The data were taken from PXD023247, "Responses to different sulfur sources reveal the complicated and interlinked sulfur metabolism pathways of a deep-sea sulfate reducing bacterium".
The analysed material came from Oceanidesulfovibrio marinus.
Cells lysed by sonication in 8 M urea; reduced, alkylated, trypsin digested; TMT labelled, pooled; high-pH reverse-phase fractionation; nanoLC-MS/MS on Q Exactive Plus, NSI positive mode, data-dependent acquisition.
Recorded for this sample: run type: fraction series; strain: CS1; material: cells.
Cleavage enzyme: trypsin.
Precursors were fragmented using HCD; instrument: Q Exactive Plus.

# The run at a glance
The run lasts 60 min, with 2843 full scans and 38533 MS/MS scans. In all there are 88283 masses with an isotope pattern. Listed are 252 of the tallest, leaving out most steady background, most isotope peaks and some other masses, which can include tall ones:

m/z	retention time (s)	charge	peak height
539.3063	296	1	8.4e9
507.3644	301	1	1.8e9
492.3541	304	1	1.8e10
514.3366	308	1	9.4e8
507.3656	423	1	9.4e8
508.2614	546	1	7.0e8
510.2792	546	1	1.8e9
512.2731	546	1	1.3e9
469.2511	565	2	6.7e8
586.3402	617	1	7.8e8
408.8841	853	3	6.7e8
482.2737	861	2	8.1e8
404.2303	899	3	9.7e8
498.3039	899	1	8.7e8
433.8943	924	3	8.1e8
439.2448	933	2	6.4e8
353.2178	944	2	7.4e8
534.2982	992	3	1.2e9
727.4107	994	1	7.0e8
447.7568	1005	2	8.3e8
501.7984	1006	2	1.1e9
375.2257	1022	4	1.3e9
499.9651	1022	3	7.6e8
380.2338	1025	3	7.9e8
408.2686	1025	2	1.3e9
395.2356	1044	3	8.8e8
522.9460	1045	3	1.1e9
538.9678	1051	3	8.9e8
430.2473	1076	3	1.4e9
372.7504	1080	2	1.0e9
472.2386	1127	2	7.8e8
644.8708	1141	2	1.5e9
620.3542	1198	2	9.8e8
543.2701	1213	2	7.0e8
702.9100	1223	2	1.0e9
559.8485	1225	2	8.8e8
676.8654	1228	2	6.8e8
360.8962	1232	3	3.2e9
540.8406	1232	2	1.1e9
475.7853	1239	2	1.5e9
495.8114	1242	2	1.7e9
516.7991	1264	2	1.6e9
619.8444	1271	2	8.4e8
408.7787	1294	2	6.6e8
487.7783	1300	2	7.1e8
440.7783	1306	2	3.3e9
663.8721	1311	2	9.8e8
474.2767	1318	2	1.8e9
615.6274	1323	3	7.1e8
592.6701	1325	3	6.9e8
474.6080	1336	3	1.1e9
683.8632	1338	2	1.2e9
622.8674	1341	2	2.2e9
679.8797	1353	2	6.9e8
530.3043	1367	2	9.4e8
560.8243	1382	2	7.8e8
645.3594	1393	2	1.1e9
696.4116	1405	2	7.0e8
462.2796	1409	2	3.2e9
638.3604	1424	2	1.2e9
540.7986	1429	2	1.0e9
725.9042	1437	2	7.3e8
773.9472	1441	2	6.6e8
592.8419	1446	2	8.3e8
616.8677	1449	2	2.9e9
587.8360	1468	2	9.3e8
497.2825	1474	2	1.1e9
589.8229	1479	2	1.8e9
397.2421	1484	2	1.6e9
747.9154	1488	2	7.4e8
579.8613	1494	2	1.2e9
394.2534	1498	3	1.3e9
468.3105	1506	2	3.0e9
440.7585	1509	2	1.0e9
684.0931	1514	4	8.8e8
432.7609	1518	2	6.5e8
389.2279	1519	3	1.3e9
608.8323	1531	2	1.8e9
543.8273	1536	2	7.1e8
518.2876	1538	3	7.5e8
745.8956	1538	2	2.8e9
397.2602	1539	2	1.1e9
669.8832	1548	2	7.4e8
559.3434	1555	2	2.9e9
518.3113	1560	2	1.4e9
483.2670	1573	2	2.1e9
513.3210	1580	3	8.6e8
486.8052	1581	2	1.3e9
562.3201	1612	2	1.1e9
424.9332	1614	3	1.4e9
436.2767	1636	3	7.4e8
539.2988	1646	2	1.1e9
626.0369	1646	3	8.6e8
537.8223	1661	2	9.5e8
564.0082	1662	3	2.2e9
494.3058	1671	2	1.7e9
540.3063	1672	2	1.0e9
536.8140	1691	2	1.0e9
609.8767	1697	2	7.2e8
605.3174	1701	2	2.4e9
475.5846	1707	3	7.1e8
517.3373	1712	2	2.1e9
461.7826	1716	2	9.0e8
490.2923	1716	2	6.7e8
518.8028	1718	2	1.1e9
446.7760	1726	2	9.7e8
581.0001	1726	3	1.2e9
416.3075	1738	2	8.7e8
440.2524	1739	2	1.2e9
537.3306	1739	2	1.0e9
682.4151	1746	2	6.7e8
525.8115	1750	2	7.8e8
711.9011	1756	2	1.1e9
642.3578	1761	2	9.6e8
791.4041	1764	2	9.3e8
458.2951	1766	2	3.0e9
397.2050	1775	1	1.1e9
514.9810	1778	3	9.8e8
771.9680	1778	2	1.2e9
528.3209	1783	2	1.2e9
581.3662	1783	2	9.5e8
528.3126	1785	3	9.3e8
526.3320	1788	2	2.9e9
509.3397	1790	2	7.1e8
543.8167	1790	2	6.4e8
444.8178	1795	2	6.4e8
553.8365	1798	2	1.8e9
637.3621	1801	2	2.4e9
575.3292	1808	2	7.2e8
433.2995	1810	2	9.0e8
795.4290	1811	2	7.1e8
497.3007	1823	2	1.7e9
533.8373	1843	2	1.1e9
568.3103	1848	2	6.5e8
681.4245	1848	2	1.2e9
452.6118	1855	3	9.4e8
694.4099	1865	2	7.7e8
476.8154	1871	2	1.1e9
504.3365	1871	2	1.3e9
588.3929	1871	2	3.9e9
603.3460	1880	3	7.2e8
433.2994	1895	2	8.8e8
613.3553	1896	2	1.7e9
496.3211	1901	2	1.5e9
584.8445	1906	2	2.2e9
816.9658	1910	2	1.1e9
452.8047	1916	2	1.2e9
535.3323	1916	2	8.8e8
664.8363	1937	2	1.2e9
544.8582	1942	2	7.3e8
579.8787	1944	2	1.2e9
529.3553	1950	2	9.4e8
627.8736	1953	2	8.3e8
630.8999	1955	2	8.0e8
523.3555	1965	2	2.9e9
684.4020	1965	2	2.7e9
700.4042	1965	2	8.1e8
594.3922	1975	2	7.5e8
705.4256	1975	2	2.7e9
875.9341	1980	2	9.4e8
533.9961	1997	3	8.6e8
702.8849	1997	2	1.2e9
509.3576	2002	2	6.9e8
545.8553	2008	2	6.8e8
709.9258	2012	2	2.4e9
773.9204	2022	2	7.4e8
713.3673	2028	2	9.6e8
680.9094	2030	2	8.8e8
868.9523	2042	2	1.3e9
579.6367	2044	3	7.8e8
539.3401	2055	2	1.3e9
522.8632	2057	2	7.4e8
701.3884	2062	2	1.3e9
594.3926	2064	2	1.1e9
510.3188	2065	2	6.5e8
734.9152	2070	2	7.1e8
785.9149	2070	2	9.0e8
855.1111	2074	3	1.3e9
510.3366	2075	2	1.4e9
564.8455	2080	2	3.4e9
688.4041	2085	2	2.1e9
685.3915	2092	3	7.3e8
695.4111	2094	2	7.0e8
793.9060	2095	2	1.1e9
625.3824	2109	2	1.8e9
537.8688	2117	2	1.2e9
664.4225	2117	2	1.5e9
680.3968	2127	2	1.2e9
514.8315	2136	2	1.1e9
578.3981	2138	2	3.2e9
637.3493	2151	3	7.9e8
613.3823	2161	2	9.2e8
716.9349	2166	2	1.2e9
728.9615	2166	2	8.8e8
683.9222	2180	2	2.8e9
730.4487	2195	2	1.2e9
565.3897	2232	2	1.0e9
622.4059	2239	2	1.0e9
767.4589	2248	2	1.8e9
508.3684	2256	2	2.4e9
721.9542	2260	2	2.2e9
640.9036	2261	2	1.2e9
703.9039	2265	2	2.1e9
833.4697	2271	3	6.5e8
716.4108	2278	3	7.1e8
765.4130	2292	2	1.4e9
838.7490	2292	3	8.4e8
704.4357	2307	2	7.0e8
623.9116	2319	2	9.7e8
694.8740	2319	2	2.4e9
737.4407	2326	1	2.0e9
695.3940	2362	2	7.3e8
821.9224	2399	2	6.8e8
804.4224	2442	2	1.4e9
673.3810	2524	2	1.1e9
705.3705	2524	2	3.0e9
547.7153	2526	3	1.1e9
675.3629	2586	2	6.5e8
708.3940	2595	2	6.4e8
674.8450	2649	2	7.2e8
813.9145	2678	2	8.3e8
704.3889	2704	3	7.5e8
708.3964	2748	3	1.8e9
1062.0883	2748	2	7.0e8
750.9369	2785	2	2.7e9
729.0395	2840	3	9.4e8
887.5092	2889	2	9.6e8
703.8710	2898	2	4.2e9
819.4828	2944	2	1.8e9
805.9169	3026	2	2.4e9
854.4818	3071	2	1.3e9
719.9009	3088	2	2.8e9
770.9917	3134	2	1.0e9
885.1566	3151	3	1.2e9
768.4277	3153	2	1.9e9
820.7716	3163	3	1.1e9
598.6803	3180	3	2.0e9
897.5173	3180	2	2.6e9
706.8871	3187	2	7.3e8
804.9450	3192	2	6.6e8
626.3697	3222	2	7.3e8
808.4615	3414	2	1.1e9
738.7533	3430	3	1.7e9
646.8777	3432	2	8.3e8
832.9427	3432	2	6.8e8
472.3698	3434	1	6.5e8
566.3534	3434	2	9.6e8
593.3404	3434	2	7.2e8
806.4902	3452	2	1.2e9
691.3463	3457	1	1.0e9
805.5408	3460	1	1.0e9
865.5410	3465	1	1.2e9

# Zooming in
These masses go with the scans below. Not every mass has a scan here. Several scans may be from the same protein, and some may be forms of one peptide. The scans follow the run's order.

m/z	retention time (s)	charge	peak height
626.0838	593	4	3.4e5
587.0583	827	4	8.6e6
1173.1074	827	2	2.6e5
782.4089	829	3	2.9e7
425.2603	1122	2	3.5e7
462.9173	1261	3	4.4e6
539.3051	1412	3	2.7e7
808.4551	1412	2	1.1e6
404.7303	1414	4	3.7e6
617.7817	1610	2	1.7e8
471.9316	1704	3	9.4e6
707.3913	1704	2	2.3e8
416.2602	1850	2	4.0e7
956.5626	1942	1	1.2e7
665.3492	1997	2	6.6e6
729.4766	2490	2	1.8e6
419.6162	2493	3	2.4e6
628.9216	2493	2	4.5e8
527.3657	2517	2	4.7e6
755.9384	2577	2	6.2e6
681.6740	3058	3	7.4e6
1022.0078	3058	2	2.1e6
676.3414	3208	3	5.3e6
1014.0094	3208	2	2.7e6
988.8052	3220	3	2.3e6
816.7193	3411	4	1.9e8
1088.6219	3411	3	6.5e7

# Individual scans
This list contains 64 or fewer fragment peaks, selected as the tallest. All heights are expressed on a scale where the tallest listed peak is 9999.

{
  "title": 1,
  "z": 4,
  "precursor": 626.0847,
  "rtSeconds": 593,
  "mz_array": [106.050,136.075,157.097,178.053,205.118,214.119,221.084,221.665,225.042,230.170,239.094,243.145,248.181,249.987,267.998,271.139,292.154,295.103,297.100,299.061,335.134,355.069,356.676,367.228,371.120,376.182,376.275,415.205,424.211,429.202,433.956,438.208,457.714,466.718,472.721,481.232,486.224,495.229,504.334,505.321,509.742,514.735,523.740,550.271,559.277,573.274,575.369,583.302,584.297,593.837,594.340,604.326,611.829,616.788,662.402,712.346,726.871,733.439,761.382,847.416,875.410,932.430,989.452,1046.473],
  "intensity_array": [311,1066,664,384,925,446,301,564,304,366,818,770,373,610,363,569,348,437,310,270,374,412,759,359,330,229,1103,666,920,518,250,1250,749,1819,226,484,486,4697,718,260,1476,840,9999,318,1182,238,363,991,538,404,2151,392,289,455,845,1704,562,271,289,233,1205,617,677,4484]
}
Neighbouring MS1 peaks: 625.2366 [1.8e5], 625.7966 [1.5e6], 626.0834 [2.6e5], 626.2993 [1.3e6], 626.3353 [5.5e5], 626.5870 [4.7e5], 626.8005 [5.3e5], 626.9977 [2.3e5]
Explained peaks:
- 376.275: y1 +K(tmt)
- 504.334: y2 +Q
- 575.369: y3 +A
- 662.402: y4 +S
- 733.439: y5 +A
- 611.829: b9++
- 726.871: b11++ +TE
- 761.382: b12-H2O++
- 230.170: intact tag
ID: (tmt)-RLDQGHSAQTESQTASAQK(tmt) - very likely
Protein: Transcriptional regulator (DQK91_06235, A0A6P1ZJ36)

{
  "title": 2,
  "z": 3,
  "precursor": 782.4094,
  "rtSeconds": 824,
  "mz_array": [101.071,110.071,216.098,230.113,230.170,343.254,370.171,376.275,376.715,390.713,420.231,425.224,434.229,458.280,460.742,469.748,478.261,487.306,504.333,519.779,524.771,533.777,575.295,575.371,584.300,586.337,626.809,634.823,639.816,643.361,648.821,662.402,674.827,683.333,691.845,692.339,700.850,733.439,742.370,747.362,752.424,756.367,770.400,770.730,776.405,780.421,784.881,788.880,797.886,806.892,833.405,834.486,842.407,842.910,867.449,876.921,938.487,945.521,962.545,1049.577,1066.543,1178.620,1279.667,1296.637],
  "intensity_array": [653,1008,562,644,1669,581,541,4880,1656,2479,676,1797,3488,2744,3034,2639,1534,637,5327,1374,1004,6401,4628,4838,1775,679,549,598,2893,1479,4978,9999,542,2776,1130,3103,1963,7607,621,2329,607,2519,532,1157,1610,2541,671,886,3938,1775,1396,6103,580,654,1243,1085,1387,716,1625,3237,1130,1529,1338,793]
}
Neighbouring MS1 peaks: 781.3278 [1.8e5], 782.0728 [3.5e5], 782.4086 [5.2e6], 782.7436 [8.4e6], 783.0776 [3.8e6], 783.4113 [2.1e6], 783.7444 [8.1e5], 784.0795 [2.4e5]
Against scan 1, the neutral mass is about 156.10 Da lighter. Recurring here: that scan's y1, y2, y3, y4 and y5. Shifted by that mass, divided by the ion's charge: that scan's b9++ to 533.777 (b8++ here), b11++ to 648.821 (b10++ here).
Explained peaks:
- 376.275: y1 +K(tmt)
- 504.333: y2 +Q
- 575.371: y3 +A
- 662.402: y4 +S
- 733.439: y5 +A
- 834.486: y6 +T
- 962.545: y7 +Q
- 1049.577: y8 +S
- 1178.620: y9 +E
- 1279.667: y10 +T
- 343.254: b1 +(tmt)-L
- 458.280: b2 +D
- 586.337: b3 +Q
- 643.361: b4 +G
- 780.421: b5 +H
- 390.713: b5++
- 867.449: b6 +S
- 434.229: b6++
- 938.487: b7 +A
- 469.748: b7++
- 1066.543: b8 +Q
- 533.777: b8++
- 584.300: b9++ +T
- 1296.637: b10 +E
- 648.821: b10++
- 692.339: b11++ +S
- 756.367: b12++ +Q
- 806.892: b13++ +T
- 842.407: b14++ +A
- 487.306: y2-NH3
- 945.521: y7-NH3
- 425.224: b6-H2O++
- 460.742: b7-H2O++
- 524.771: b8-H2O++
- 575.295: b9-H2O++
- 639.816: b10-H2O++
- 683.333: b11-H2O++
- 747.362: b12-H2O++
- 797.886: b13-H2O++
- 833.405: b14-H2O++
- 876.921: b15-H2O++
- 752.424: a5
- 776.405: p-H2O+++
- 216.098: internal SQ
- 230.113: internal QT
- 101.071: immonium Q
- 110.071: immonium H
- 230.170: intact tag
- 842.910: b14++ isotope
ID: (tmt)-LDQGHSAQTESQTASAQK(tmt) - near certain
Protein: Transcriptional regulator (DQK91_06235, A0A6P1ZJ36)

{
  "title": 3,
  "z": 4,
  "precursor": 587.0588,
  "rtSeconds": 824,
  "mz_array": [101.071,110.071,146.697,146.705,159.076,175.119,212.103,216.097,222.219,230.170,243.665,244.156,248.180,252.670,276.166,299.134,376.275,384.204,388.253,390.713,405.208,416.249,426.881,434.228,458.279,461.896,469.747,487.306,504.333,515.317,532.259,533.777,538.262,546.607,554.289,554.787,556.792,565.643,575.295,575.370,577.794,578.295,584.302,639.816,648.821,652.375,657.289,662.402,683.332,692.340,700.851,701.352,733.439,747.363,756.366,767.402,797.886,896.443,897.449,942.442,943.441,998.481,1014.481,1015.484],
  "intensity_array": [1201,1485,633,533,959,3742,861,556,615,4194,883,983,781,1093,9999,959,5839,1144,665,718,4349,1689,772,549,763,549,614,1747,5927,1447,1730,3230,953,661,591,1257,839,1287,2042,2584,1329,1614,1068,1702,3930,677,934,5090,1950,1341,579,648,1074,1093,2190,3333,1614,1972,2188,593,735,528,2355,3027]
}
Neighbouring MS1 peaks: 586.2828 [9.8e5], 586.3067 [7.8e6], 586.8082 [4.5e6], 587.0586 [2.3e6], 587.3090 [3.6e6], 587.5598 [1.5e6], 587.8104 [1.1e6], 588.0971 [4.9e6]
The same neutral mass as scan 2, in a different charge state and at about the same time. Recurring here: that scan's b10++, b11++, b12++, y1, y2, y3, y4 and y5.
Explained peaks:
- 376.275: y1 +K(tmt)
- 504.333: y2 +Q
- 252.670: y2++
- 575.370: y3 +A
- 662.402: y4 +S
- 733.439: y5 +A
- 458.279: b2 +(tmt)-LD
- 390.713: b5++ +QGH
- 434.228: b6++ +S
- 469.747: b7++ +A
- 533.777: b8++ +Q
- 584.302: b9++ +T
- 648.821: b10++ +E
- 692.340: b11++ +S
- 756.366: b12++ +Q
- 487.306: y2-NH3
- 244.156: y2-NH3++
- 575.295: b9-H2O++
- 639.816: b10-H2O++
- 683.332: b11-H2O++
- 747.363: b12-H2O++
- 797.886: b13-H2O++
- 159.076: internal SA
- 216.097: internal SQ
- 101.071: immonium Q
- 110.071: immonium H
- 230.170: intact tag
ID: (tmt)-LDQGHSAQTESQTASAQK(tmt) - near certain
Protein: Transcriptional regulator (DQK91_06235, A0A6P1ZJ36)
Likely also present: (tmt)-WVHDETR, charge 2, m/z 586.31; its peaks: y1 175.119, y2 276.166, y3 405.208, b2 515.317, b3 652.375, y5 657.289, b4 767.402, b5 896.443

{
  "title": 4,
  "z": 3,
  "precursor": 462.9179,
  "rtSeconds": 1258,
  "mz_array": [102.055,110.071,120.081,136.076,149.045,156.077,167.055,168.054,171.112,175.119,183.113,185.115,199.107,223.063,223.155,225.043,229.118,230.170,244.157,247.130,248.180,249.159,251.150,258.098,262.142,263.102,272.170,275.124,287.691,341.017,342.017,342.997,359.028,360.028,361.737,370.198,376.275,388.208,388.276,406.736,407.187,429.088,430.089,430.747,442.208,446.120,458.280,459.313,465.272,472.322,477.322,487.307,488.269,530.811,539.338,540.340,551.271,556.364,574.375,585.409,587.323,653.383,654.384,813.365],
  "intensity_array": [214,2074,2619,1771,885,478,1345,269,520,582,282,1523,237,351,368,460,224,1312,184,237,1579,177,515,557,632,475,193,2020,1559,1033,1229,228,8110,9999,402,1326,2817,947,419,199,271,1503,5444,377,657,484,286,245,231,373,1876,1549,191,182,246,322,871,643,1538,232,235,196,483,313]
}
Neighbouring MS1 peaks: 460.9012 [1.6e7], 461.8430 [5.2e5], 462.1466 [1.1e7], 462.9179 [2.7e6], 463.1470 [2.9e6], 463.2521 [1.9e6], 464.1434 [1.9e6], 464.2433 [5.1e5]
Explained peaks:
- 376.275: y1 +K(tmt)
- 477.322: y2 +T
- 574.375: y3 +P
- 287.691: y3++
- 275.124: b2 +HH
- 388.208: b3 +L
- 551.271: b4 +Y
- 813.365: b6 +FD
- 407.187: b6++
- 459.313: y2-H2O
- 556.364: y3-H2O
- 370.198: b3-H2O
- 247.130: a2
- 110.071: immonium H
- 120.081: immonium F
- 136.076: immonium Y
- 230.170: intact tag
ID: HHLYFDPTK(tmt) - near certain
Protein: ATP-dependent 6-phosphofructokinase (DQK91_12980, A0A6P1ZFX2)

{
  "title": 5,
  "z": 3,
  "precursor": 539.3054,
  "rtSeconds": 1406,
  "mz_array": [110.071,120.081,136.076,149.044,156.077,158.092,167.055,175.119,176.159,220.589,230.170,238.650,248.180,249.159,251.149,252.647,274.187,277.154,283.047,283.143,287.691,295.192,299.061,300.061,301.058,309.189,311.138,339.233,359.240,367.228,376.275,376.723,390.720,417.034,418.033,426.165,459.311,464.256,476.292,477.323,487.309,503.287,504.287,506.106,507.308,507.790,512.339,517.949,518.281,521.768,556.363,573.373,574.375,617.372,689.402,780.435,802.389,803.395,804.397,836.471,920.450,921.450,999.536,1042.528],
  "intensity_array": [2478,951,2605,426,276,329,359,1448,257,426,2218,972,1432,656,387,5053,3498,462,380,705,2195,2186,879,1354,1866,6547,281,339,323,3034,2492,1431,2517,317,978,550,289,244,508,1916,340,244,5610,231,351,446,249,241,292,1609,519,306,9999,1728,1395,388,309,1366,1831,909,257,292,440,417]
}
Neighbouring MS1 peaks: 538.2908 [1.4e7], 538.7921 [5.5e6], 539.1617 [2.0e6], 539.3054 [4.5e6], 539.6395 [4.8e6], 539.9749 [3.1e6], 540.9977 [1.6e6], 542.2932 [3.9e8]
Compared with scan 4, the neutral mass is about 229.16 Da heavier. Recurring here: that scan's y1, y2, y3 and y3++. Moved by the same mass, divided by the ion's charge: scan 4's b2 to 504.287, b3 to 617.372, b4 to 780.435, b6 to 1042.528, b6++ to 521.768.
Explained peaks:
- 376.275: y1 +K(tmt)
- 477.323: y2 +T
- 574.375: y3 +P
- 287.691: y3++
- 689.402: y4 +D
- 836.471: y5 +F
- 999.536: y6 +Y
- 367.228: b1 +(tmt)-H
- 504.287: b2 +H
- 252.647: b2++
- 617.372: b3 +L
- 309.189: b3++
- 780.435: b4 +Y
- 390.720: b4++
- 464.256: b5++ +F
- 1042.528: b6 +D
- 521.768: b6++
- 459.311: y2-H2O
- 556.363: y3-H2O
- 339.233: a1
- 476.292: a2
- 249.159: internal LY-CO
- 251.149: internal HL
- 277.154: internal LY
- 283.143: internal YF-CO
- 311.138: internal YF
- 426.165: internal YFD
- 110.071: immonium H
- 120.081: immonium F
- 136.076: immonium Y
- 230.170: intact tag
ID: (tmt)-HHLYFDPTK(tmt) - near certain
Protein: ATP-dependent 6-phosphofructokinase (DQK91_12980, A0A6P1ZFX2)

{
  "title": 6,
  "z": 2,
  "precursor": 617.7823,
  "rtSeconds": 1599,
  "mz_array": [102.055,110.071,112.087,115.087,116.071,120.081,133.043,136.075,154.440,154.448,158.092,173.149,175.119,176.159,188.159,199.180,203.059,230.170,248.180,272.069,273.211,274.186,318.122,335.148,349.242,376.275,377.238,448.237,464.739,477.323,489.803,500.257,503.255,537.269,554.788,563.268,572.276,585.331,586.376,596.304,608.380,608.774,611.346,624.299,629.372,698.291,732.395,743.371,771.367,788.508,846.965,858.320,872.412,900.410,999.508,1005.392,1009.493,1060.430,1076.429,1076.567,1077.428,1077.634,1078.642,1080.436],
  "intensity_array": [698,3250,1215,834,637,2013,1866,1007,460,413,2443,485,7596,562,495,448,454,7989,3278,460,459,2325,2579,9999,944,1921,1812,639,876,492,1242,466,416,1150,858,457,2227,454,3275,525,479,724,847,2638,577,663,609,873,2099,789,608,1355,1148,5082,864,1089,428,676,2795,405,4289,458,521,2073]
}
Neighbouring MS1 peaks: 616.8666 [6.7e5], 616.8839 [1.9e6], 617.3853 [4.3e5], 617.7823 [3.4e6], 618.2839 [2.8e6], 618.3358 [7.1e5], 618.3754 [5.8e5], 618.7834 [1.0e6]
Explained peaks:
- 175.119: y1 +R
- 335.148: y2 +C(cam)
- 698.291: y5 +SFE
- 858.320: y6 +C(cam)
- 377.238: b1 +(tmt)-F
- 537.269: b2 +C(cam)
- 624.299: b3 +S
- 771.367: b4 +F
- 900.410: b5 +E
- 1060.430: b6 +C(cam)
- 158.092: y1-NH3
- 318.122: y2-NH3
- 349.242: a1
- 596.304: a3
- 743.371: a4
- 872.412: a5
- 608.774: p-H2O++
- 102.055: immonium E
- 112.087: immonium R-NH3
- 120.081: immonium F
- 133.043: immonium C(cam)
- 230.170: intact tag
ID: (tmt)-FC(cam)SFEC(cam)R - near certain
Protein: Transcriptional regulator (DQK91_06235, A0A6P1ZJ36)

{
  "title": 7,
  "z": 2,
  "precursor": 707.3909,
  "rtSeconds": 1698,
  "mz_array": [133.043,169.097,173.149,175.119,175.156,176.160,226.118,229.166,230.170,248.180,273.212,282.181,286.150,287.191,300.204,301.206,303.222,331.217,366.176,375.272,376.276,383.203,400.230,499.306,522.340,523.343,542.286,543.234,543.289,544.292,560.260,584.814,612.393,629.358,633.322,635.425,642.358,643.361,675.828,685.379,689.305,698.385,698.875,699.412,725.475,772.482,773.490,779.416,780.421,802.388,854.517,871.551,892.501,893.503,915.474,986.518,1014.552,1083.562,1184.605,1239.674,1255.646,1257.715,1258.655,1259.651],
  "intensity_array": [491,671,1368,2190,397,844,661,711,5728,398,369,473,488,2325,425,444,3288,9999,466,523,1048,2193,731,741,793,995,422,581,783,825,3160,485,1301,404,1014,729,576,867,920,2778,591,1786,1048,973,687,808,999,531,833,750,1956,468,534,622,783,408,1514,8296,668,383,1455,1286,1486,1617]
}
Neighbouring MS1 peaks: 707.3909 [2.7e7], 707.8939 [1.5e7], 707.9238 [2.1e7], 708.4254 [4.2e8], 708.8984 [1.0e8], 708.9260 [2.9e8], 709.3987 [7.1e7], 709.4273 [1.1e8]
Explained peaks:
- 175.119: y1 +R
- 400.230: y3 +PQ
- 560.260: y4 +C(cam)
- 689.305: y5 +E
- 802.388: y6 +L
- 915.474: y7 +L
- 986.518: y8 +A
- 1083.562: y9 +P
- 542.286: y9++
- 331.217: b1 +(tmt)-T
- 499.306: b3 +PA
- 612.393: b4 +L
- 725.475: b5 +L
- 854.517: b6 +E
- 1014.552: b7 +C(cam)
- 1239.674: b9 +PQ
- 286.150: y2-NH3
- 383.203: y3-NH3
- 543.234: y4-NH3
- 303.222: a1
- 698.385: p-H2O++
- 698.875: p-NH3++
- 169.097: internal PA
- 226.118: internal PQ
- 282.181: internal PAL
- 133.043: immonium C(cam)
- 230.170: intact tag
ID: (tmt)-TPALLEC(cam)PQR - near certain
Protein: Small ribosomal subunit protein uS12 (rpsL, A0A6P1ZIK1)

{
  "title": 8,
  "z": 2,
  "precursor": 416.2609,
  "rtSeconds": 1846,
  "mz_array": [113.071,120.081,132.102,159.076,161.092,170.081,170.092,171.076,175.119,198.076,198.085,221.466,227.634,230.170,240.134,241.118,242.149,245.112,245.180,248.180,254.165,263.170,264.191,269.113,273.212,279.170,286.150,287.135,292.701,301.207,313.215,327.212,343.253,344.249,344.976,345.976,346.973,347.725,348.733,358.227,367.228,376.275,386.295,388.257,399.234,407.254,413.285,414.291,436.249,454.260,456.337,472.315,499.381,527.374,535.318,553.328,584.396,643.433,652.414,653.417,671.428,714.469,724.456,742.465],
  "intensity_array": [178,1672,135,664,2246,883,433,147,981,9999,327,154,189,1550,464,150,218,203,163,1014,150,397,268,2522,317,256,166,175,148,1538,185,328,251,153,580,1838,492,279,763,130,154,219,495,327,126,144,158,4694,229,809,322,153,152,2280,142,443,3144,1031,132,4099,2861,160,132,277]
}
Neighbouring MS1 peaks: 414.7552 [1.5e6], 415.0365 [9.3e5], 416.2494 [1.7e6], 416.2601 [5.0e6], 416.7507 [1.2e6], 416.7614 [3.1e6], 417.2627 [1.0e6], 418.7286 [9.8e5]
Explained peaks:
- 161.092: y2 +AA
- 301.207: b1 +(tmt)-A
- 414.291: b2 +I
- 527.374: b3 +L
- 584.396: b4 +G
- 671.428: b5 +S
- 742.465: b6 +A
- 287.135: y4-H2O
- 653.417: b5-H2O
- 724.456: b6-H2O
- 273.212: a1
- 386.295: a2
- 499.381: a3
- 643.433: a5
- 714.469: a6
- 407.254: p-H2O++
- 159.076: internal SA
- 230.170: intact tag
ID: (tmt)-AILGSAA - likely
Protein: Hydroxylamine reductase (priS, A0ABX6NGL5), if the peptide is right

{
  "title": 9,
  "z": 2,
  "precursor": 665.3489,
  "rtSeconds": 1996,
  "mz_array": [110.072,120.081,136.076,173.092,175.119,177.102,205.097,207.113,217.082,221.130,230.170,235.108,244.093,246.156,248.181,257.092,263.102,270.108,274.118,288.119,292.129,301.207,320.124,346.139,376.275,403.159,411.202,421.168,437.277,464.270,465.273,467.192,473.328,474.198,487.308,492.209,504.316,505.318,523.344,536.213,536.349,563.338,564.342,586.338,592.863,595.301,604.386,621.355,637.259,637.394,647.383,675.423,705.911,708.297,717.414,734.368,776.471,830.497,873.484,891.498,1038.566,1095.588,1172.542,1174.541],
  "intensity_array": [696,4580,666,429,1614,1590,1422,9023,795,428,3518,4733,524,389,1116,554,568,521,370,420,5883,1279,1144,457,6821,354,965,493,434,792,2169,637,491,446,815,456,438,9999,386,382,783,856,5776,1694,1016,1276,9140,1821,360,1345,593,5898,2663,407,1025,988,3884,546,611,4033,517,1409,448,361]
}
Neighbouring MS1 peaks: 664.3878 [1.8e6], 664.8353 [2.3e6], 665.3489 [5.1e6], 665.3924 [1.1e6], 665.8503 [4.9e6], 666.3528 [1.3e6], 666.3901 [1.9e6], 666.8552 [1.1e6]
Explained peaks:
- 376.275: y1 +K(tmt)
- 505.318: y2 +E
- 604.386: y3 +V
- 675.423: y4 +A
- 776.471: y5 +T
- 891.498: y6 +D
- 1038.566: y7 +F
- 1095.588: y8 +G
- 235.108: b2 +SF
- 292.129: b3 +G
- 487.308: y2-H2O
- 873.484: y6-H2O
- 274.118: b3-H2O
- 536.213: b5-H2O
- 637.259: b6-H2O
- 708.297: b7-H2O
- 207.113: a2
- 173.092: internal TA
- 177.102: internal FG-CO
- 205.097: internal FG
- 217.082: internal DT
- 263.102: internal FD
- 270.108: internal DTA-H2O
- 288.119: internal DTA
- 320.124: internal GFD
- 467.192: internal FGFD
- 120.081: immonium F
- 230.170: intact tag
ID: SFGFDTAVEK(tmt) - near certain
Protein: ATP-dependent 6-phosphofructokinase (DQK91_12980, A0A6P1ZFX2)

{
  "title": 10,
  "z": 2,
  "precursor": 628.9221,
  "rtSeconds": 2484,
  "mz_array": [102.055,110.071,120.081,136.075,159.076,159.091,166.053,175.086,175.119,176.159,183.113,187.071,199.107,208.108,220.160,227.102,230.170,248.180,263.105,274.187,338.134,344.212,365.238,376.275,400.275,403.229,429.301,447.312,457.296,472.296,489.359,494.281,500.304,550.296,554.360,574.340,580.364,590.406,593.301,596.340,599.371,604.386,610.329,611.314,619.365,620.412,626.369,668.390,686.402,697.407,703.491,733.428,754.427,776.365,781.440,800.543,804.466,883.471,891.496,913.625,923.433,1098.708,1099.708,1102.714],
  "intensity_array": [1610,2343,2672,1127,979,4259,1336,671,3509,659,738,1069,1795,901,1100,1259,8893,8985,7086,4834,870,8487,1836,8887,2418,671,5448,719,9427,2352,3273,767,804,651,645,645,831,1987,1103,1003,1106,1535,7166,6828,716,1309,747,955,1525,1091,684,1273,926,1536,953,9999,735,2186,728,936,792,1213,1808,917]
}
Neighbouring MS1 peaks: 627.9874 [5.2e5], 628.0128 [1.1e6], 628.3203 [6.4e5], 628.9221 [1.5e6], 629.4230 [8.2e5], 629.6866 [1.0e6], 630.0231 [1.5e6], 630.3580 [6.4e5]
Explained peaks:
- 376.275: y1 +K(tmt)
- 489.359: y2 +L
- 590.406: y3 +T
- 703.491: y4 +I
- 800.543: y5 +P
- 913.625: y6 +I
- 344.212: b1 +(tmt)-N
- 457.296: b2 +I
- 429.301: a2
- 620.412: p-NH3++
- 230.170: intact tag
ID: (tmt)-NIPITLK(tmt) - near certain
Protein: ATP-dependent 6-phosphofructokinase (DQK91_12980, A0A6P1ZFX2)

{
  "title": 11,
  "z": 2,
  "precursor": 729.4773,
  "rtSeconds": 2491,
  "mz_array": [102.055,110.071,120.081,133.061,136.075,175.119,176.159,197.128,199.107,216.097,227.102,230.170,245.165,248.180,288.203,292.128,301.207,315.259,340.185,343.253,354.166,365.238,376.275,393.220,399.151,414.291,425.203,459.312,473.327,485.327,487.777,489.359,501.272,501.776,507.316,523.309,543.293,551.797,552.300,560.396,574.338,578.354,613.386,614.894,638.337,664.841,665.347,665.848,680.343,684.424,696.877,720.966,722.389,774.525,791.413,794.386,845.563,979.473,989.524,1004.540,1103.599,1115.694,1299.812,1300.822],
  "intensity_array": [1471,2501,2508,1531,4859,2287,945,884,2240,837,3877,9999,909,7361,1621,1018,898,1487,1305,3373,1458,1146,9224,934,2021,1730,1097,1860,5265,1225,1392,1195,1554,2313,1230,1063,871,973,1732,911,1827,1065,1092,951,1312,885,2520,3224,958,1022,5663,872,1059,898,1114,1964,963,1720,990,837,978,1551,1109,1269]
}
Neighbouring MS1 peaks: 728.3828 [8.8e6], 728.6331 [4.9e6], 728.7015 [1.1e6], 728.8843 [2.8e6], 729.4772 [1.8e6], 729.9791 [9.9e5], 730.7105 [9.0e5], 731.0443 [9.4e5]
Explained peaks:
- 376.275: y1 +K(tmt)
- 489.359: y2 +L
- 560.396: y3 +A
- 774.525: y5 +TL
- 845.563: y6 +A
- 1115.694: y9 +AAQ
- 343.253: b1 +(tmt)-I
- 414.291: b2 +A
- 485.327: b3 +A
- 613.386: b4 +Q
- 684.424: b5 +A
- 315.259: a1
- 720.966: p-NH3++
- 230.170: intact tag
ID: (tmt)-IAAQATLALK(tmt) - near certain
Protein: ATP-dependent 6-phosphofructokinase (DQK91_12980, A0A6P1ZFX2)

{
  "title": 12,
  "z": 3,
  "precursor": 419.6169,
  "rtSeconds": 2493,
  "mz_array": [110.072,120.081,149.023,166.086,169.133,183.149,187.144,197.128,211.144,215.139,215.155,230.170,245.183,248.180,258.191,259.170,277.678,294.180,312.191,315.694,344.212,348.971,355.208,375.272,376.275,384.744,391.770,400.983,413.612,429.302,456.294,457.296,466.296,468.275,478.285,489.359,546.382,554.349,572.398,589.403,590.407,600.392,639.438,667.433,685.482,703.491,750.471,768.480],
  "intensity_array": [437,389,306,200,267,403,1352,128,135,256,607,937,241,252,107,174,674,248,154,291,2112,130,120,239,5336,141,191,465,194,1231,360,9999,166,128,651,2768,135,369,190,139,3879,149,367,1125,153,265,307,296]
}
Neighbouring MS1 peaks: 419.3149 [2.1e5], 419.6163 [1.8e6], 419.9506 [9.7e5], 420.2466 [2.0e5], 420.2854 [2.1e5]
Same neutral mass as scan 10, at another charge and at about the same time. Shared peaks include scan 10's b1, b2, y1, y2, y3 and y4.
Explained peaks:
- 376.275: y1 +K(tmt)
- 489.359: y2 +L
- 245.183: y2++
- 590.407: y3 +T
- 703.491: y4 +I
- 344.212: b1 +(tmt)-N
- 457.296: b2 +I
- 554.349: b3 +P
- 667.433: b4 +I
- 768.480: b5 +T
- 572.398: y3-H2O
- 685.482: y4-H2O
- 391.770: y5-H2O++
- 750.471: b5-H2O
- 429.302: a2
- 639.438: a4
- 413.612: p-H2O+++
- 183.149: internal IP-CO
- 187.144: internal IT-CO
- 197.128: internal IT-H2O
- 211.144: internal IP
- 215.139: internal IT
- 294.180: internal PIT-H2O
- 312.191: internal PIT
- 230.170: intact tag
ID: (tmt)-NIPITLK(tmt) - near certain
Protein: ATP-dependent 6-phosphofructokinase (DQK91_12980, A0A6P1ZFX2)

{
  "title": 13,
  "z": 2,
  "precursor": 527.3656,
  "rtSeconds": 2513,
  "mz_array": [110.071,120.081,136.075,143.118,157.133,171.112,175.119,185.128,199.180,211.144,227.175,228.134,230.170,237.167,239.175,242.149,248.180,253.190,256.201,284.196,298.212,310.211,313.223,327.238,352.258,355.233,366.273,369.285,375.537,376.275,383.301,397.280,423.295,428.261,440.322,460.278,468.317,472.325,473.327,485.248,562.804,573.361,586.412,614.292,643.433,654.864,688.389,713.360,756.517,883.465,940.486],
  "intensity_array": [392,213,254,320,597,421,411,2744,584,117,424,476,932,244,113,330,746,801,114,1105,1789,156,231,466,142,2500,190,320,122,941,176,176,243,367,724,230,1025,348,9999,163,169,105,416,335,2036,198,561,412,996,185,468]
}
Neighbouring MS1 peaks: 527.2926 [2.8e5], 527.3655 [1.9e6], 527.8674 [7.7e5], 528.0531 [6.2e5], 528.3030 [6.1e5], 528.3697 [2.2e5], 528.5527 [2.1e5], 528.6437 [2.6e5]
Explained peaks:
- 376.275: y1 +K(tmt)
- 473.327: y2 +P
- 586.412: y3 +I
- 643.433: y4 +G
- 756.517: y5 +I
- 185.128: b2 +IA
- 298.212: b3 +I
- 468.317: b5 +IG
- 157.133: a2
- 440.322: a5
- 143.118: internal IG-CO
- 171.112: internal IG
- 199.180: internal II-CO
- 211.144: internal IP
- 227.175: internal II
- 284.196: internal IIG
- 355.233: internal AIIG
- 397.280: internal IIGI
- 230.170: intact tag
ID: IAIIGIPK(tmt) - near certain
Protein: ATP-dependent 6-phosphofructokinase (DQK91_12980, A0A6P1ZFX2)

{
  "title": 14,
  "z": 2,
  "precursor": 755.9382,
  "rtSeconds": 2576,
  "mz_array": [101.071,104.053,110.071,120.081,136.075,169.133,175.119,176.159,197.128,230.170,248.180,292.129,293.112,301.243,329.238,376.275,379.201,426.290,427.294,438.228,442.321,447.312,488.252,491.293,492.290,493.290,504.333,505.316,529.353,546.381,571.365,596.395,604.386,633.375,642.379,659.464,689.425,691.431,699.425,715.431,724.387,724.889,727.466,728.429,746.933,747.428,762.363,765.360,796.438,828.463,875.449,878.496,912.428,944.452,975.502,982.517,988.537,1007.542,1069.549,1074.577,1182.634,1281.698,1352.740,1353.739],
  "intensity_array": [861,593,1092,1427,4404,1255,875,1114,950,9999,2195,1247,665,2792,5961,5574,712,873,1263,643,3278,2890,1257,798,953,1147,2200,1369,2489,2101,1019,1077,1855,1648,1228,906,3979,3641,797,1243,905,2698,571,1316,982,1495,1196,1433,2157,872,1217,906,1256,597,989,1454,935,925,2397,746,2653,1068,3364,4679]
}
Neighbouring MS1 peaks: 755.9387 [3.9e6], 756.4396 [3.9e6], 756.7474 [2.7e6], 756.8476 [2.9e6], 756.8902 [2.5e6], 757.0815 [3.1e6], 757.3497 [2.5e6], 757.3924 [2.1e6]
Explained peaks:
- 376.275: y1 +K(tmt)
- 504.333: y2 +Q
- 633.375: y3 +E
- 796.438: y4 +Y
- 982.517: y5 +W
- 1069.549: y6 +S
- 1182.634: y7 +L
- 329.238: b1 +(tmt)-V
- 442.321: b2 +L
- 529.353: b3 +S
- 715.431: b4 +W
- 878.496: b5 +Y
- 1007.542: b6 +E
- 301.243: a1
- 746.933: p-H2O++
- 747.428: p-NH3++
- 101.071: immonium Q
- 136.075: immonium Y
- 230.170: intact tag
ID: (tmt)-VLSWYEQK(tmt) - near certain
Protein: Hydroxylamine reductase (priS, A0ABX6NGL5)

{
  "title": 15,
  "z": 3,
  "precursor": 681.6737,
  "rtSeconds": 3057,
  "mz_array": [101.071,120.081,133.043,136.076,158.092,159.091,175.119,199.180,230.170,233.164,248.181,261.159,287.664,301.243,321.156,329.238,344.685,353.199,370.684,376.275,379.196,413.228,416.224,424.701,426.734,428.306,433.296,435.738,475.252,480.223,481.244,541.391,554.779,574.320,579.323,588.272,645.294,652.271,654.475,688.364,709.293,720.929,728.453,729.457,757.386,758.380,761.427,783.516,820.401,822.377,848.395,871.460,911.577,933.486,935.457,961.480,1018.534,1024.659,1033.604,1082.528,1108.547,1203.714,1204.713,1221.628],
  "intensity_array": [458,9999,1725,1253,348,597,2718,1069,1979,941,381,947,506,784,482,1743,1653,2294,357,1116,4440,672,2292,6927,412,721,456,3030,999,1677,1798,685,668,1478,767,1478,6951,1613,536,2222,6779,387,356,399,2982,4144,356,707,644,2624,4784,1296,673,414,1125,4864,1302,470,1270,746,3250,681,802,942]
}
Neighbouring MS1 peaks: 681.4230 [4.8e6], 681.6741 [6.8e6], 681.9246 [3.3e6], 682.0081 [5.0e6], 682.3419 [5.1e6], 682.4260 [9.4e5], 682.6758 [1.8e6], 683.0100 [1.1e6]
Explained peaks:
- 175.119: y1 +R
- 480.223: y4 +GTM(ox)
- 652.271: y6 +GD
- 709.293: y7 +G
- 822.377: y8 +I
- 935.457: y9 +L
- 1082.528: y10 +F
- 475.252: b2 +(tmt)-MN
- 574.320: b3 +V
- 688.364: b4 +N
- 848.395: b5 +C(cam)
- 961.480: b6 +L
- 1108.547: b7 +F
- 1221.628: b8 +L
- 158.092: y1-NH3
- 416.224: y4-CH4SO
- 588.272: y6-CH4SO
- 645.294: y7-CH4SO
- 758.380: y8-CH4SO
- 871.460: y9-CH4SO
- 1018.534: y10-CH4SO
- 820.401: a5
- 933.486: a6
- 233.164: internal LF-CO
- 261.159: internal LF
- 120.081: immonium F
- 133.043: immonium C(cam)
- 230.170: intact tag
ID: (tmt)-MNVNC(cam)LFLIGGDGTM(ox)R - near certain
Protein: ATP-dependent 6-phosphofructokinase (DQK91_12980, A0A6P1ZFX2)
Likely also present: (tmt)-VVLLEQLYR, charge 2, m/z 681.42; its peaks: b2 428.306, b3 541.391, y4 579.323, b4 654.475, b5 783.516, b6 911.577, b7 1024.659, y8 1033.604

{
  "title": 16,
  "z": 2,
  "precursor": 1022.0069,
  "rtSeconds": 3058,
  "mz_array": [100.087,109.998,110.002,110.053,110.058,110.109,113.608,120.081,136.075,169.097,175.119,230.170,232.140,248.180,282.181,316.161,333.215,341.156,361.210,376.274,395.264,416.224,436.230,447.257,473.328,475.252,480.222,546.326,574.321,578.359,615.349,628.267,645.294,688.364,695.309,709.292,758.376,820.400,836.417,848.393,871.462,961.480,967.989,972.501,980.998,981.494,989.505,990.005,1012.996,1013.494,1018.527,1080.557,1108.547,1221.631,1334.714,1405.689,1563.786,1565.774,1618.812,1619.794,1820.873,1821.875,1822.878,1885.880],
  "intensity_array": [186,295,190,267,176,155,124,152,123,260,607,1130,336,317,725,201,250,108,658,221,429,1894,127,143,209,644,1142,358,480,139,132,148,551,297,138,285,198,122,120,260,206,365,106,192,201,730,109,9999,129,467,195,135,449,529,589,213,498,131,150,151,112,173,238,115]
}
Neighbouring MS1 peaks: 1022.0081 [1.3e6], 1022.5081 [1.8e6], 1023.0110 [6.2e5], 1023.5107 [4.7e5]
The same neutral mass as scan 15, in a different charge state and at about the same time. The peaks in common include scan 15's b4, b5, b6, b7, b8, y1, y4 and y7.
Explained peaks:
- 175.119: y1 +R
- 480.222: y4 +GTM(ox)
- 709.292: y7 +GGD
- 361.210: b1 +(tmt)-M
- 475.252: b2 +N
- 574.321: b3 +V
- 688.364: b4 +N
- 848.393: b5 +C(cam)
- 961.480: b6 +L
- 1108.547: b7 +F
- 1221.631: b8 +L
- 1334.714: b9 +I
- 1563.786: b12 +GGD
- 416.224: y4-CH4SO
- 645.294: y7-CH4SO
- 758.376: y8-CH4SO
- 871.462: y9-CH4SO
- 1018.527: y10-CH4SO
- 1405.689: y13-CH4SO
- 333.215: a1
- 447.257: a2
- 546.326: a3
- 820.400: a5
- 1080.557: a7
- 990.005: p-CH4SO++
- 1012.996: p-H2O++
- 1013.494: p-NH3++
- 120.081: immonium F
- 230.170: intact tag
ID: (tmt)-MNVNC(cam)LFLIGGDGTM(ox)R - near certain
Protein: ATP-dependent 6-phosphofructokinase (DQK91_12980, A0A6P1ZFX2)

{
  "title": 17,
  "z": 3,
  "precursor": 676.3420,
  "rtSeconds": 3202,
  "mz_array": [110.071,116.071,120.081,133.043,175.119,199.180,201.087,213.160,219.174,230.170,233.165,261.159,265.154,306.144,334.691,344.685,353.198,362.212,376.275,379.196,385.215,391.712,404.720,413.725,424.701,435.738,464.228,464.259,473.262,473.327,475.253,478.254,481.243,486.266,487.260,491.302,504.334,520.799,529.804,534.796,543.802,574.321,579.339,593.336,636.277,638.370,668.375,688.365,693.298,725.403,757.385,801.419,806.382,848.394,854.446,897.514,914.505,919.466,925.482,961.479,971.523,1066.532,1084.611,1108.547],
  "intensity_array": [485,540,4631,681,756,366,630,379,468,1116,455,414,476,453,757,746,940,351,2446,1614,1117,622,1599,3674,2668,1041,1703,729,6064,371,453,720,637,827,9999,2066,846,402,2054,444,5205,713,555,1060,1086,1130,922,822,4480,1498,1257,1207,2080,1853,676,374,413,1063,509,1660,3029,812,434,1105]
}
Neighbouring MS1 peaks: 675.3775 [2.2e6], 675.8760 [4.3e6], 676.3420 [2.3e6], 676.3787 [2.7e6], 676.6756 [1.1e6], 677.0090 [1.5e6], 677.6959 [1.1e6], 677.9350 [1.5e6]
Relative to scan 16, the neutral mass is about 16.00 Da lighter. Shared peaks include scan 16's b2, b3, b4, b5, b6, b7 and y1. Shifted by that mass: that scan's y4 to 464.228, y7 to 693.298.
Explained peaks:
- 175.119: y1 +R
- 464.228: y4 +GTM
- 636.277: y6 +GD
- 693.298: y7 +G
- 806.382: y8 +I
- 919.466: y9 +L
- 1066.532: y10 +F
- 475.253: b2 +(tmt)-MN
- 574.321: b3 +V
- 688.365: b4 +N
- 848.394: b5 +C(cam)
- 961.479: b6 +L
- 1108.547: b7 +F
- 120.081: immonium F
- 133.043: immonium C(cam)
- 230.170: intact tag
ID: (tmt)-MNVNC(cam)LFLIGGDGTMR - near certain
Protein: ATP-dependent 6-phosphofructokinase (DQK91_12980, A0A6P1ZFX2)

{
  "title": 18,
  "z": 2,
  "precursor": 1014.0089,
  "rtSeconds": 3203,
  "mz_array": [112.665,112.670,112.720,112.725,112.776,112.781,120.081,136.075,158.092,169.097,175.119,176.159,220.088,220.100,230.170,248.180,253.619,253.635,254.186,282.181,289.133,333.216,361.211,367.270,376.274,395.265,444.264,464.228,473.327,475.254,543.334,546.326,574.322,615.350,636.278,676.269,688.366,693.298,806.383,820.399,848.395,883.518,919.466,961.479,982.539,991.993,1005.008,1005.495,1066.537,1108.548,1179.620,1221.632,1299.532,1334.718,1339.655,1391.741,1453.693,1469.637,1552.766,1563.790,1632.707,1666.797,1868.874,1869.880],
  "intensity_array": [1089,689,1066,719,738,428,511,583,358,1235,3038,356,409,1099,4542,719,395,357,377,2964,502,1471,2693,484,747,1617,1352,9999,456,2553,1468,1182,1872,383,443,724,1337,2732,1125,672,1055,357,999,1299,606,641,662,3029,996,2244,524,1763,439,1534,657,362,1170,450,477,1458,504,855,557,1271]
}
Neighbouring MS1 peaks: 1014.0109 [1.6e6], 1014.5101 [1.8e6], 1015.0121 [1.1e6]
Same neutral mass as scan 17, at another charge and at about the same time. Shared peaks include scan 17's b7, y1, y4, y6, y7, y8, y9 and y10.
Explained peaks:
- 175.119: y1 +R
- 464.228: y4 +GTM
- 636.278: y6 +GD
- 693.298: y7 +G
- 806.383: y8 +I
- 919.466: y9 +L
- 1066.537: y10 +F
- 1179.620: y11 +L
- 1339.655: y12 +C(cam)
- 1453.693: y13 +N
- 1552.766: y14 +V
- 1666.797: y15 +N
- 361.211: b1 +(tmt)-M
- 475.254: b2 +N
- 574.322: b3 +V
- 688.366: b4 +N
- 848.395: b5 +C(cam)
- 961.479: b6 +L
- 1108.548: b7 +F
- 1221.632: b8 +L
- 1334.718: b9 +I
- 1391.741: b10 +G
- 1563.790: b12 +GD
- 158.092: y1-NH3
- 289.133: y2-NH3
- 676.269: y7-NH3
- 333.216: a1
- 546.326: a3
- 820.399: a5
- 1005.008: p-H2O++
- 1005.495: p-NH3++
- 120.081: immonium F
- 230.170: intact tag
ID: (tmt)-MNVNC(cam)LFLIGGDGTMR - near certain
Protein: ATP-dependent 6-phosphofructokinase (DQK91_12980, A0A6P1ZFX2)

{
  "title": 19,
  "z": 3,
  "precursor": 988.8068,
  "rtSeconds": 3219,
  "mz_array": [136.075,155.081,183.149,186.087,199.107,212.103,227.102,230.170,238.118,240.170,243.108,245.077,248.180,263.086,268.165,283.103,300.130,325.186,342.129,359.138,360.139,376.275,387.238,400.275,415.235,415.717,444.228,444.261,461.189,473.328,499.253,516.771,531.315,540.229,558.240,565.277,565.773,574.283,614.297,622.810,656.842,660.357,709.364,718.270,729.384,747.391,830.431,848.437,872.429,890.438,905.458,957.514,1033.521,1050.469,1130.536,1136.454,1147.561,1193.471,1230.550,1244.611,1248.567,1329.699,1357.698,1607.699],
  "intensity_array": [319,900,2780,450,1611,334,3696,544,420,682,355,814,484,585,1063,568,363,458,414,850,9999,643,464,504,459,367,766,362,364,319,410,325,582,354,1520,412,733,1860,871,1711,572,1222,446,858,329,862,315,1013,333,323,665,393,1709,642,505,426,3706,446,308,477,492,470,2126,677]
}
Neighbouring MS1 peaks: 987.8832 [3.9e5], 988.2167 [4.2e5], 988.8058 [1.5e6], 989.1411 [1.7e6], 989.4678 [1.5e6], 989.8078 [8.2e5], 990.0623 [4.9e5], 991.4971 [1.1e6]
Explained peaks:
- 263.086: y2 +ED
- 360.139: y3 +P
- 461.189: y4 +T
- 558.240: y5 +P
- 718.270: y6 +C(cam)
- 1136.454: y10
- 1193.471: y11 +G
- 1607.699: y15
- 400.275: b2 +(tmt)-AV
- 531.315: b3 +M
- 660.357: b4 +E
- 747.391: b5 +S
- 848.437: b6 +T
- 905.458: b7 +G
- 1033.521: b8 +Q
- 1147.561: b9 +N
- 1244.611: b10 +P
- 1357.698: b11 +I
- 245.077: y2-H2O
- 342.129: y3-H2O
- 540.229: y5-H2O
- 729.384: b5-H2O
- 830.431: b6-H2O
- 1130.536: b9-NH3
- 1329.699: a11
- 155.081: internal PG
- 186.087: internal GQ
- 199.107: internal PT
- 212.103: internal NP
- 227.102: internal PE
- 243.108: internal QN
- 268.165: internal IPG
- 300.130: internal GQN
- 325.186: internal NPI
- 359.138: internal C(cam)PT
- 415.235: internal PGIF
- 136.075: immonium Y
- 230.170: intact tag
ID: (tmt)-AVMESTGQNPIPGIFGPGTYC(cam)PTPED - near certain
Protein: ATP-dependent 6-phosphofructokinase (DQK91_12980, A0A6P1ZFX2)

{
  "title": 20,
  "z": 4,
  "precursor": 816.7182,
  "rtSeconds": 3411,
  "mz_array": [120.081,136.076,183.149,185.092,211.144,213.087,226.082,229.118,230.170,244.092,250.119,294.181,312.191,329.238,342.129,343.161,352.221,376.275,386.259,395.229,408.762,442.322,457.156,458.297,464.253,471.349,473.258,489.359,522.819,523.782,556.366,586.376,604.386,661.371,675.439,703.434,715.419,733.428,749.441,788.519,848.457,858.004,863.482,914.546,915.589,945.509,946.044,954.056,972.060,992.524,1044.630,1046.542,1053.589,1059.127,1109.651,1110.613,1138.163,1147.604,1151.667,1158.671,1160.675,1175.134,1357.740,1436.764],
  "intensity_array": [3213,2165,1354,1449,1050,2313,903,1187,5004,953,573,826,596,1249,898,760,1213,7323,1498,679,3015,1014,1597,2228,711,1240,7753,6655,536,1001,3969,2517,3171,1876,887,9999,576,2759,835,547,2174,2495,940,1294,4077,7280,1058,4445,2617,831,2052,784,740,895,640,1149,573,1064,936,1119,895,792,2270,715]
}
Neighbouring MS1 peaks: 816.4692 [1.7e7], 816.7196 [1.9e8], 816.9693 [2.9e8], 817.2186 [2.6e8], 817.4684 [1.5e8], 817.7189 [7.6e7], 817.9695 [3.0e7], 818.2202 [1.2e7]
Explained peaks:
- 376.275: y1 +K(tmt)
- 489.359: y2 +L
- 604.386: y3 +D
- 733.428: y4 +E
- 848.457: y5 +D
- 945.509: y6 +P
- 473.258: y6++
- 523.782: y7++ +T
- 1147.604: y8 +T
- 1357.740: y10 +PI
- 858.004: y11++ +K(tmt)
- 914.546: y12++ +I
- 972.060: y13++ +D
- 1053.589: y14++ +Y
- 1110.613: y15++ +N
- 1175.134: y16++ +E
- 329.238: b1 +(tmt)-V
- 442.322: b2 +L
- 556.366: b3 +N
- 703.434: b4 +F
- 915.589: b6 +LV
- 1044.630: b7 +E
- 1158.671: b8 +N
- 1436.764: b10 +YD
- 954.056: b12++ +IK(tmt)
- 1059.127: b14++ +PI
- 1109.651: b15++ +T
- 471.349: y2-H2O
- 586.376: y3-H2O
- 294.181: y3-NH3++
- 715.419: y4-H2O
- 464.253: y6-H2O++
- 1151.667: b16-NH3++
- 675.439: a4
- 183.149: internal PI-CO
- 185.092: internal PD-CO
- 211.144: internal PI
- 213.087: internal PD
- 226.082: internal EN-H2O
- 229.118: internal VE
- 244.092: internal EN
- 312.191: internal PIT
- 342.129: internal PDE
- 343.161: internal VEN
- 457.156: internal PDED
- 749.441: internal YDIK(tmt)
- 120.081: immonium F
- 136.076: immonium Y
- 230.170: intact tag
ID: (tmt)-VLNFLVENYDIK(tmt)PITTPDEDLK(tmt) - near certain
Protein: Hydroxylamine reductase (priS, A0ABX6NGL5)

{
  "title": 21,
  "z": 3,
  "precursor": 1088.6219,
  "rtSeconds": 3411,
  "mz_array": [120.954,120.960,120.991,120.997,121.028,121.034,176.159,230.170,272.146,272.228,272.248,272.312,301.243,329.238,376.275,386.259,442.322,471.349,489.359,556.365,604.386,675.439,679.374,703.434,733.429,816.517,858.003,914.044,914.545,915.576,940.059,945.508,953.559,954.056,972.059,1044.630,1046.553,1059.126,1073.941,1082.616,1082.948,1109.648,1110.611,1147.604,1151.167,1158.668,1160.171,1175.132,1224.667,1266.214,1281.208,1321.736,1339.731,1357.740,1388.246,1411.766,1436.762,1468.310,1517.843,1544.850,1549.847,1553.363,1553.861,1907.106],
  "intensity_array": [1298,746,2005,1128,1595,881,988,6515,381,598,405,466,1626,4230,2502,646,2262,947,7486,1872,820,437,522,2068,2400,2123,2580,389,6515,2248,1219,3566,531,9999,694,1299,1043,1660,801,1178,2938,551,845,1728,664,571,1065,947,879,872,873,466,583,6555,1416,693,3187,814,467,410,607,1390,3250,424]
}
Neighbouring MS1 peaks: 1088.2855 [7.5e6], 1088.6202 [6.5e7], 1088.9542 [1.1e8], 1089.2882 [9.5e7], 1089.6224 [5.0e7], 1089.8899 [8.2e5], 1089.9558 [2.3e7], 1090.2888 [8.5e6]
Same neutral mass as scan 20, at another charge and at about the same time. Recurring here: scan 20's y6, y8, y10, y11++, y12++, y13++, y15++ and y16++.
Explained peaks:
- 376.275: y1 +K(tmt)
- 489.359: y2 +L
- 604.386: y3 +D
- 733.429: y4 +E
- 945.508: y6 +PD
- 1046.553: y7 +T
- 1147.604: y8 +T
- 1357.740: y10 +PI
- 679.374: y10++
- 858.003: y11++ +K(tmt)
- 914.545: y12++ +I
- 972.059: y13++ +D
- 1110.611: y15++ +NY
- 1175.132: y16++ +E
- 1224.667: y17++ +V
- 1281.208: y18++ +L
- 1411.766: y20++ +NF
- 1468.310: y21++ +L
- 329.238: b1 +(tmt)-V
- 442.322: b2 +L
- 556.365: b3 +N
- 703.434: b4 +F
- 816.517: b5 +L
- 1044.630: b7 +VE
- 1158.668: b8 +N
- 1321.736: b9 +Y
- 1436.762: b10 +D
- 1549.847: b11 +I
- 1907.106: b12 +K(tmt)
- 954.056: b12++
- 1059.126: b14++ +PI
- 1109.648: b15++ +T
- 1160.171: b16++ +T
- 1266.214: b18++ +PD
- 1388.246: b20++ +ED
- 471.349: y2-H2O
- 1339.731: y10-H2O
- 1151.167: b16-H2O++
- 301.243: a1
- 675.439: a4
- 1082.616: p-H2O+++
- 1082.948: p-NH3+++
- 230.170: intact tag
ID: (tmt)-VLNFLVENYDIK(tmt)PITTPDEDLK(tmt) - near certain
Protein: Hydroxylamine reductase (priS, A0ABX6NGL5)

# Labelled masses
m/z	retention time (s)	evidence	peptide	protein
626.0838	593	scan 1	(tmt)-RLDQGHSAQTESQTASAQK(tmt)	Transcriptional regulator (A0A6P1ZJ36)
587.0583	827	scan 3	(tmt)-LDQGHSAQTESQTASAQK(tmt)	Transcriptional regulator (A0A6P1ZJ36)
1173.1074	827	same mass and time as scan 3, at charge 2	(tmt)-LDQGHSAQTESQTASAQK(tmt)	Transcriptional regulator (A0A6P1ZJ36)
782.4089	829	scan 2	(tmt)-LDQGHSAQTESQTASAQK(tmt)	Transcriptional regulator (A0A6P1ZJ36)
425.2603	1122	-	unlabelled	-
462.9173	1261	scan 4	HHLYFDPTK(tmt)	ATP-dependent 6-phosphofructokinase (A0A6P1ZFX2)
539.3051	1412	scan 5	(tmt)-HHLYFDPTK(tmt)	ATP-dependent 6-phosphofructokinase (A0A6P1ZFX2)
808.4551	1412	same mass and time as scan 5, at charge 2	(tmt)-HHLYFDPTK(tmt)	ATP-dependent 6-phosphofructokinase (A0A6P1ZFX2)
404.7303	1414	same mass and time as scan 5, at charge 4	(tmt)-HHLYFDPTK(tmt)	ATP-dependent 6-phosphofructokinase (A0A6P1ZFX2)
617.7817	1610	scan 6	(tmt)-FC(cam)SFEC(cam)R	Transcriptional regulator (A0A6P1ZJ36)
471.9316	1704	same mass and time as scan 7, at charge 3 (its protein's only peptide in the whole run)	(tmt)-TPALLEC(cam)PQR	rpsL (rests on one peptide)
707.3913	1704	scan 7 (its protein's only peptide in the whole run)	(tmt)-TPALLEC(cam)PQR	rpsL (rests on one peptide)
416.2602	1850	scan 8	(tmt)-AILGSAA (uncertain)	priS, if the peptide is right
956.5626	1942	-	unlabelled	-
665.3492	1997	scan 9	SFGFDTAVEK(tmt)	ATP-dependent 6-phosphofructokinase (A0A6P1ZFX2)
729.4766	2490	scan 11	(tmt)-IAAQATLALK(tmt)	ATP-dependent 6-phosphofructokinase (A0A6P1ZFX2)
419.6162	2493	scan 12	(tmt)-NIPITLK(tmt)	ATP-dependent 6-phosphofructokinase (A0A6P1ZFX2)
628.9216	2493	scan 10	(tmt)-NIPITLK(tmt)	ATP-dependent 6-phosphofructokinase (A0A6P1ZFX2)
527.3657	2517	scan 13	IAIIGIPK(tmt)	ATP-dependent 6-phosphofructokinase (A0A6P1ZFX2)
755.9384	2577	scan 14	(tmt)-VLSWYEQK(tmt)	priS
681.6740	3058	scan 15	(tmt)-MNVNC(cam)LFLIGGDGTM(ox)R	ATP-dependent 6-phosphofructokinase (A0A6P1ZFX2)
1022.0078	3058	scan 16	(tmt)-MNVNC(cam)LFLIGGDGTM(ox)R	ATP-dependent 6-phosphofructokinase (A0A6P1ZFX2)
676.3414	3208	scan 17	(tmt)-MNVNC(cam)LFLIGGDGTMR	ATP-dependent 6-phosphofructokinase (A0A6P1ZFX2)
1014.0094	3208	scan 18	(tmt)-MNVNC(cam)LFLIGGDGTMR	ATP-dependent 6-phosphofructokinase (A0A6P1ZFX2)
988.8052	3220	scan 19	(tmt)-AVMESTGQNPIPGIFGPGTYC(cam)PTPED	ATP-dependent 6-phosphofructokinase (A0A6P1ZFX2)
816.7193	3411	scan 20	(tmt)-VLNFLVENYDIK(tmt)PITTPDEDLK(tmt)	priS
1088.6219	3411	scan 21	(tmt)-VLNFLVENYDIK(tmt)PITTPDEDLK(tmt)	priS

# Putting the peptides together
- Scans 1, 2, 3 and 6: 3 peptides of Transcriptional regulator (DQK91_06235, A0A6P1ZJ36). These scans cover residues 69-75 and 81-99 of its 102 residues.
- Scans 4, 5, 9, 10, 11, 12, 13, 15, 16, 17, 18 and 19: 7 peptides of ATP-dependent 6-phosphofructokinase (DQK91_12980, A0A6P1ZFX2). These scans cover residues 68-76, 167-182, 198-205, 217-226, 258-267, 347-353 and 425-450 of its 450 residues.
- Scans 14, 20 and 21: 2 peptides of Hydroxylamine reductase (priS, A0ABX6NGL5). These scans cover residues 486-493 and 523-544 of its 551 residues. Scan 8 may belong here too.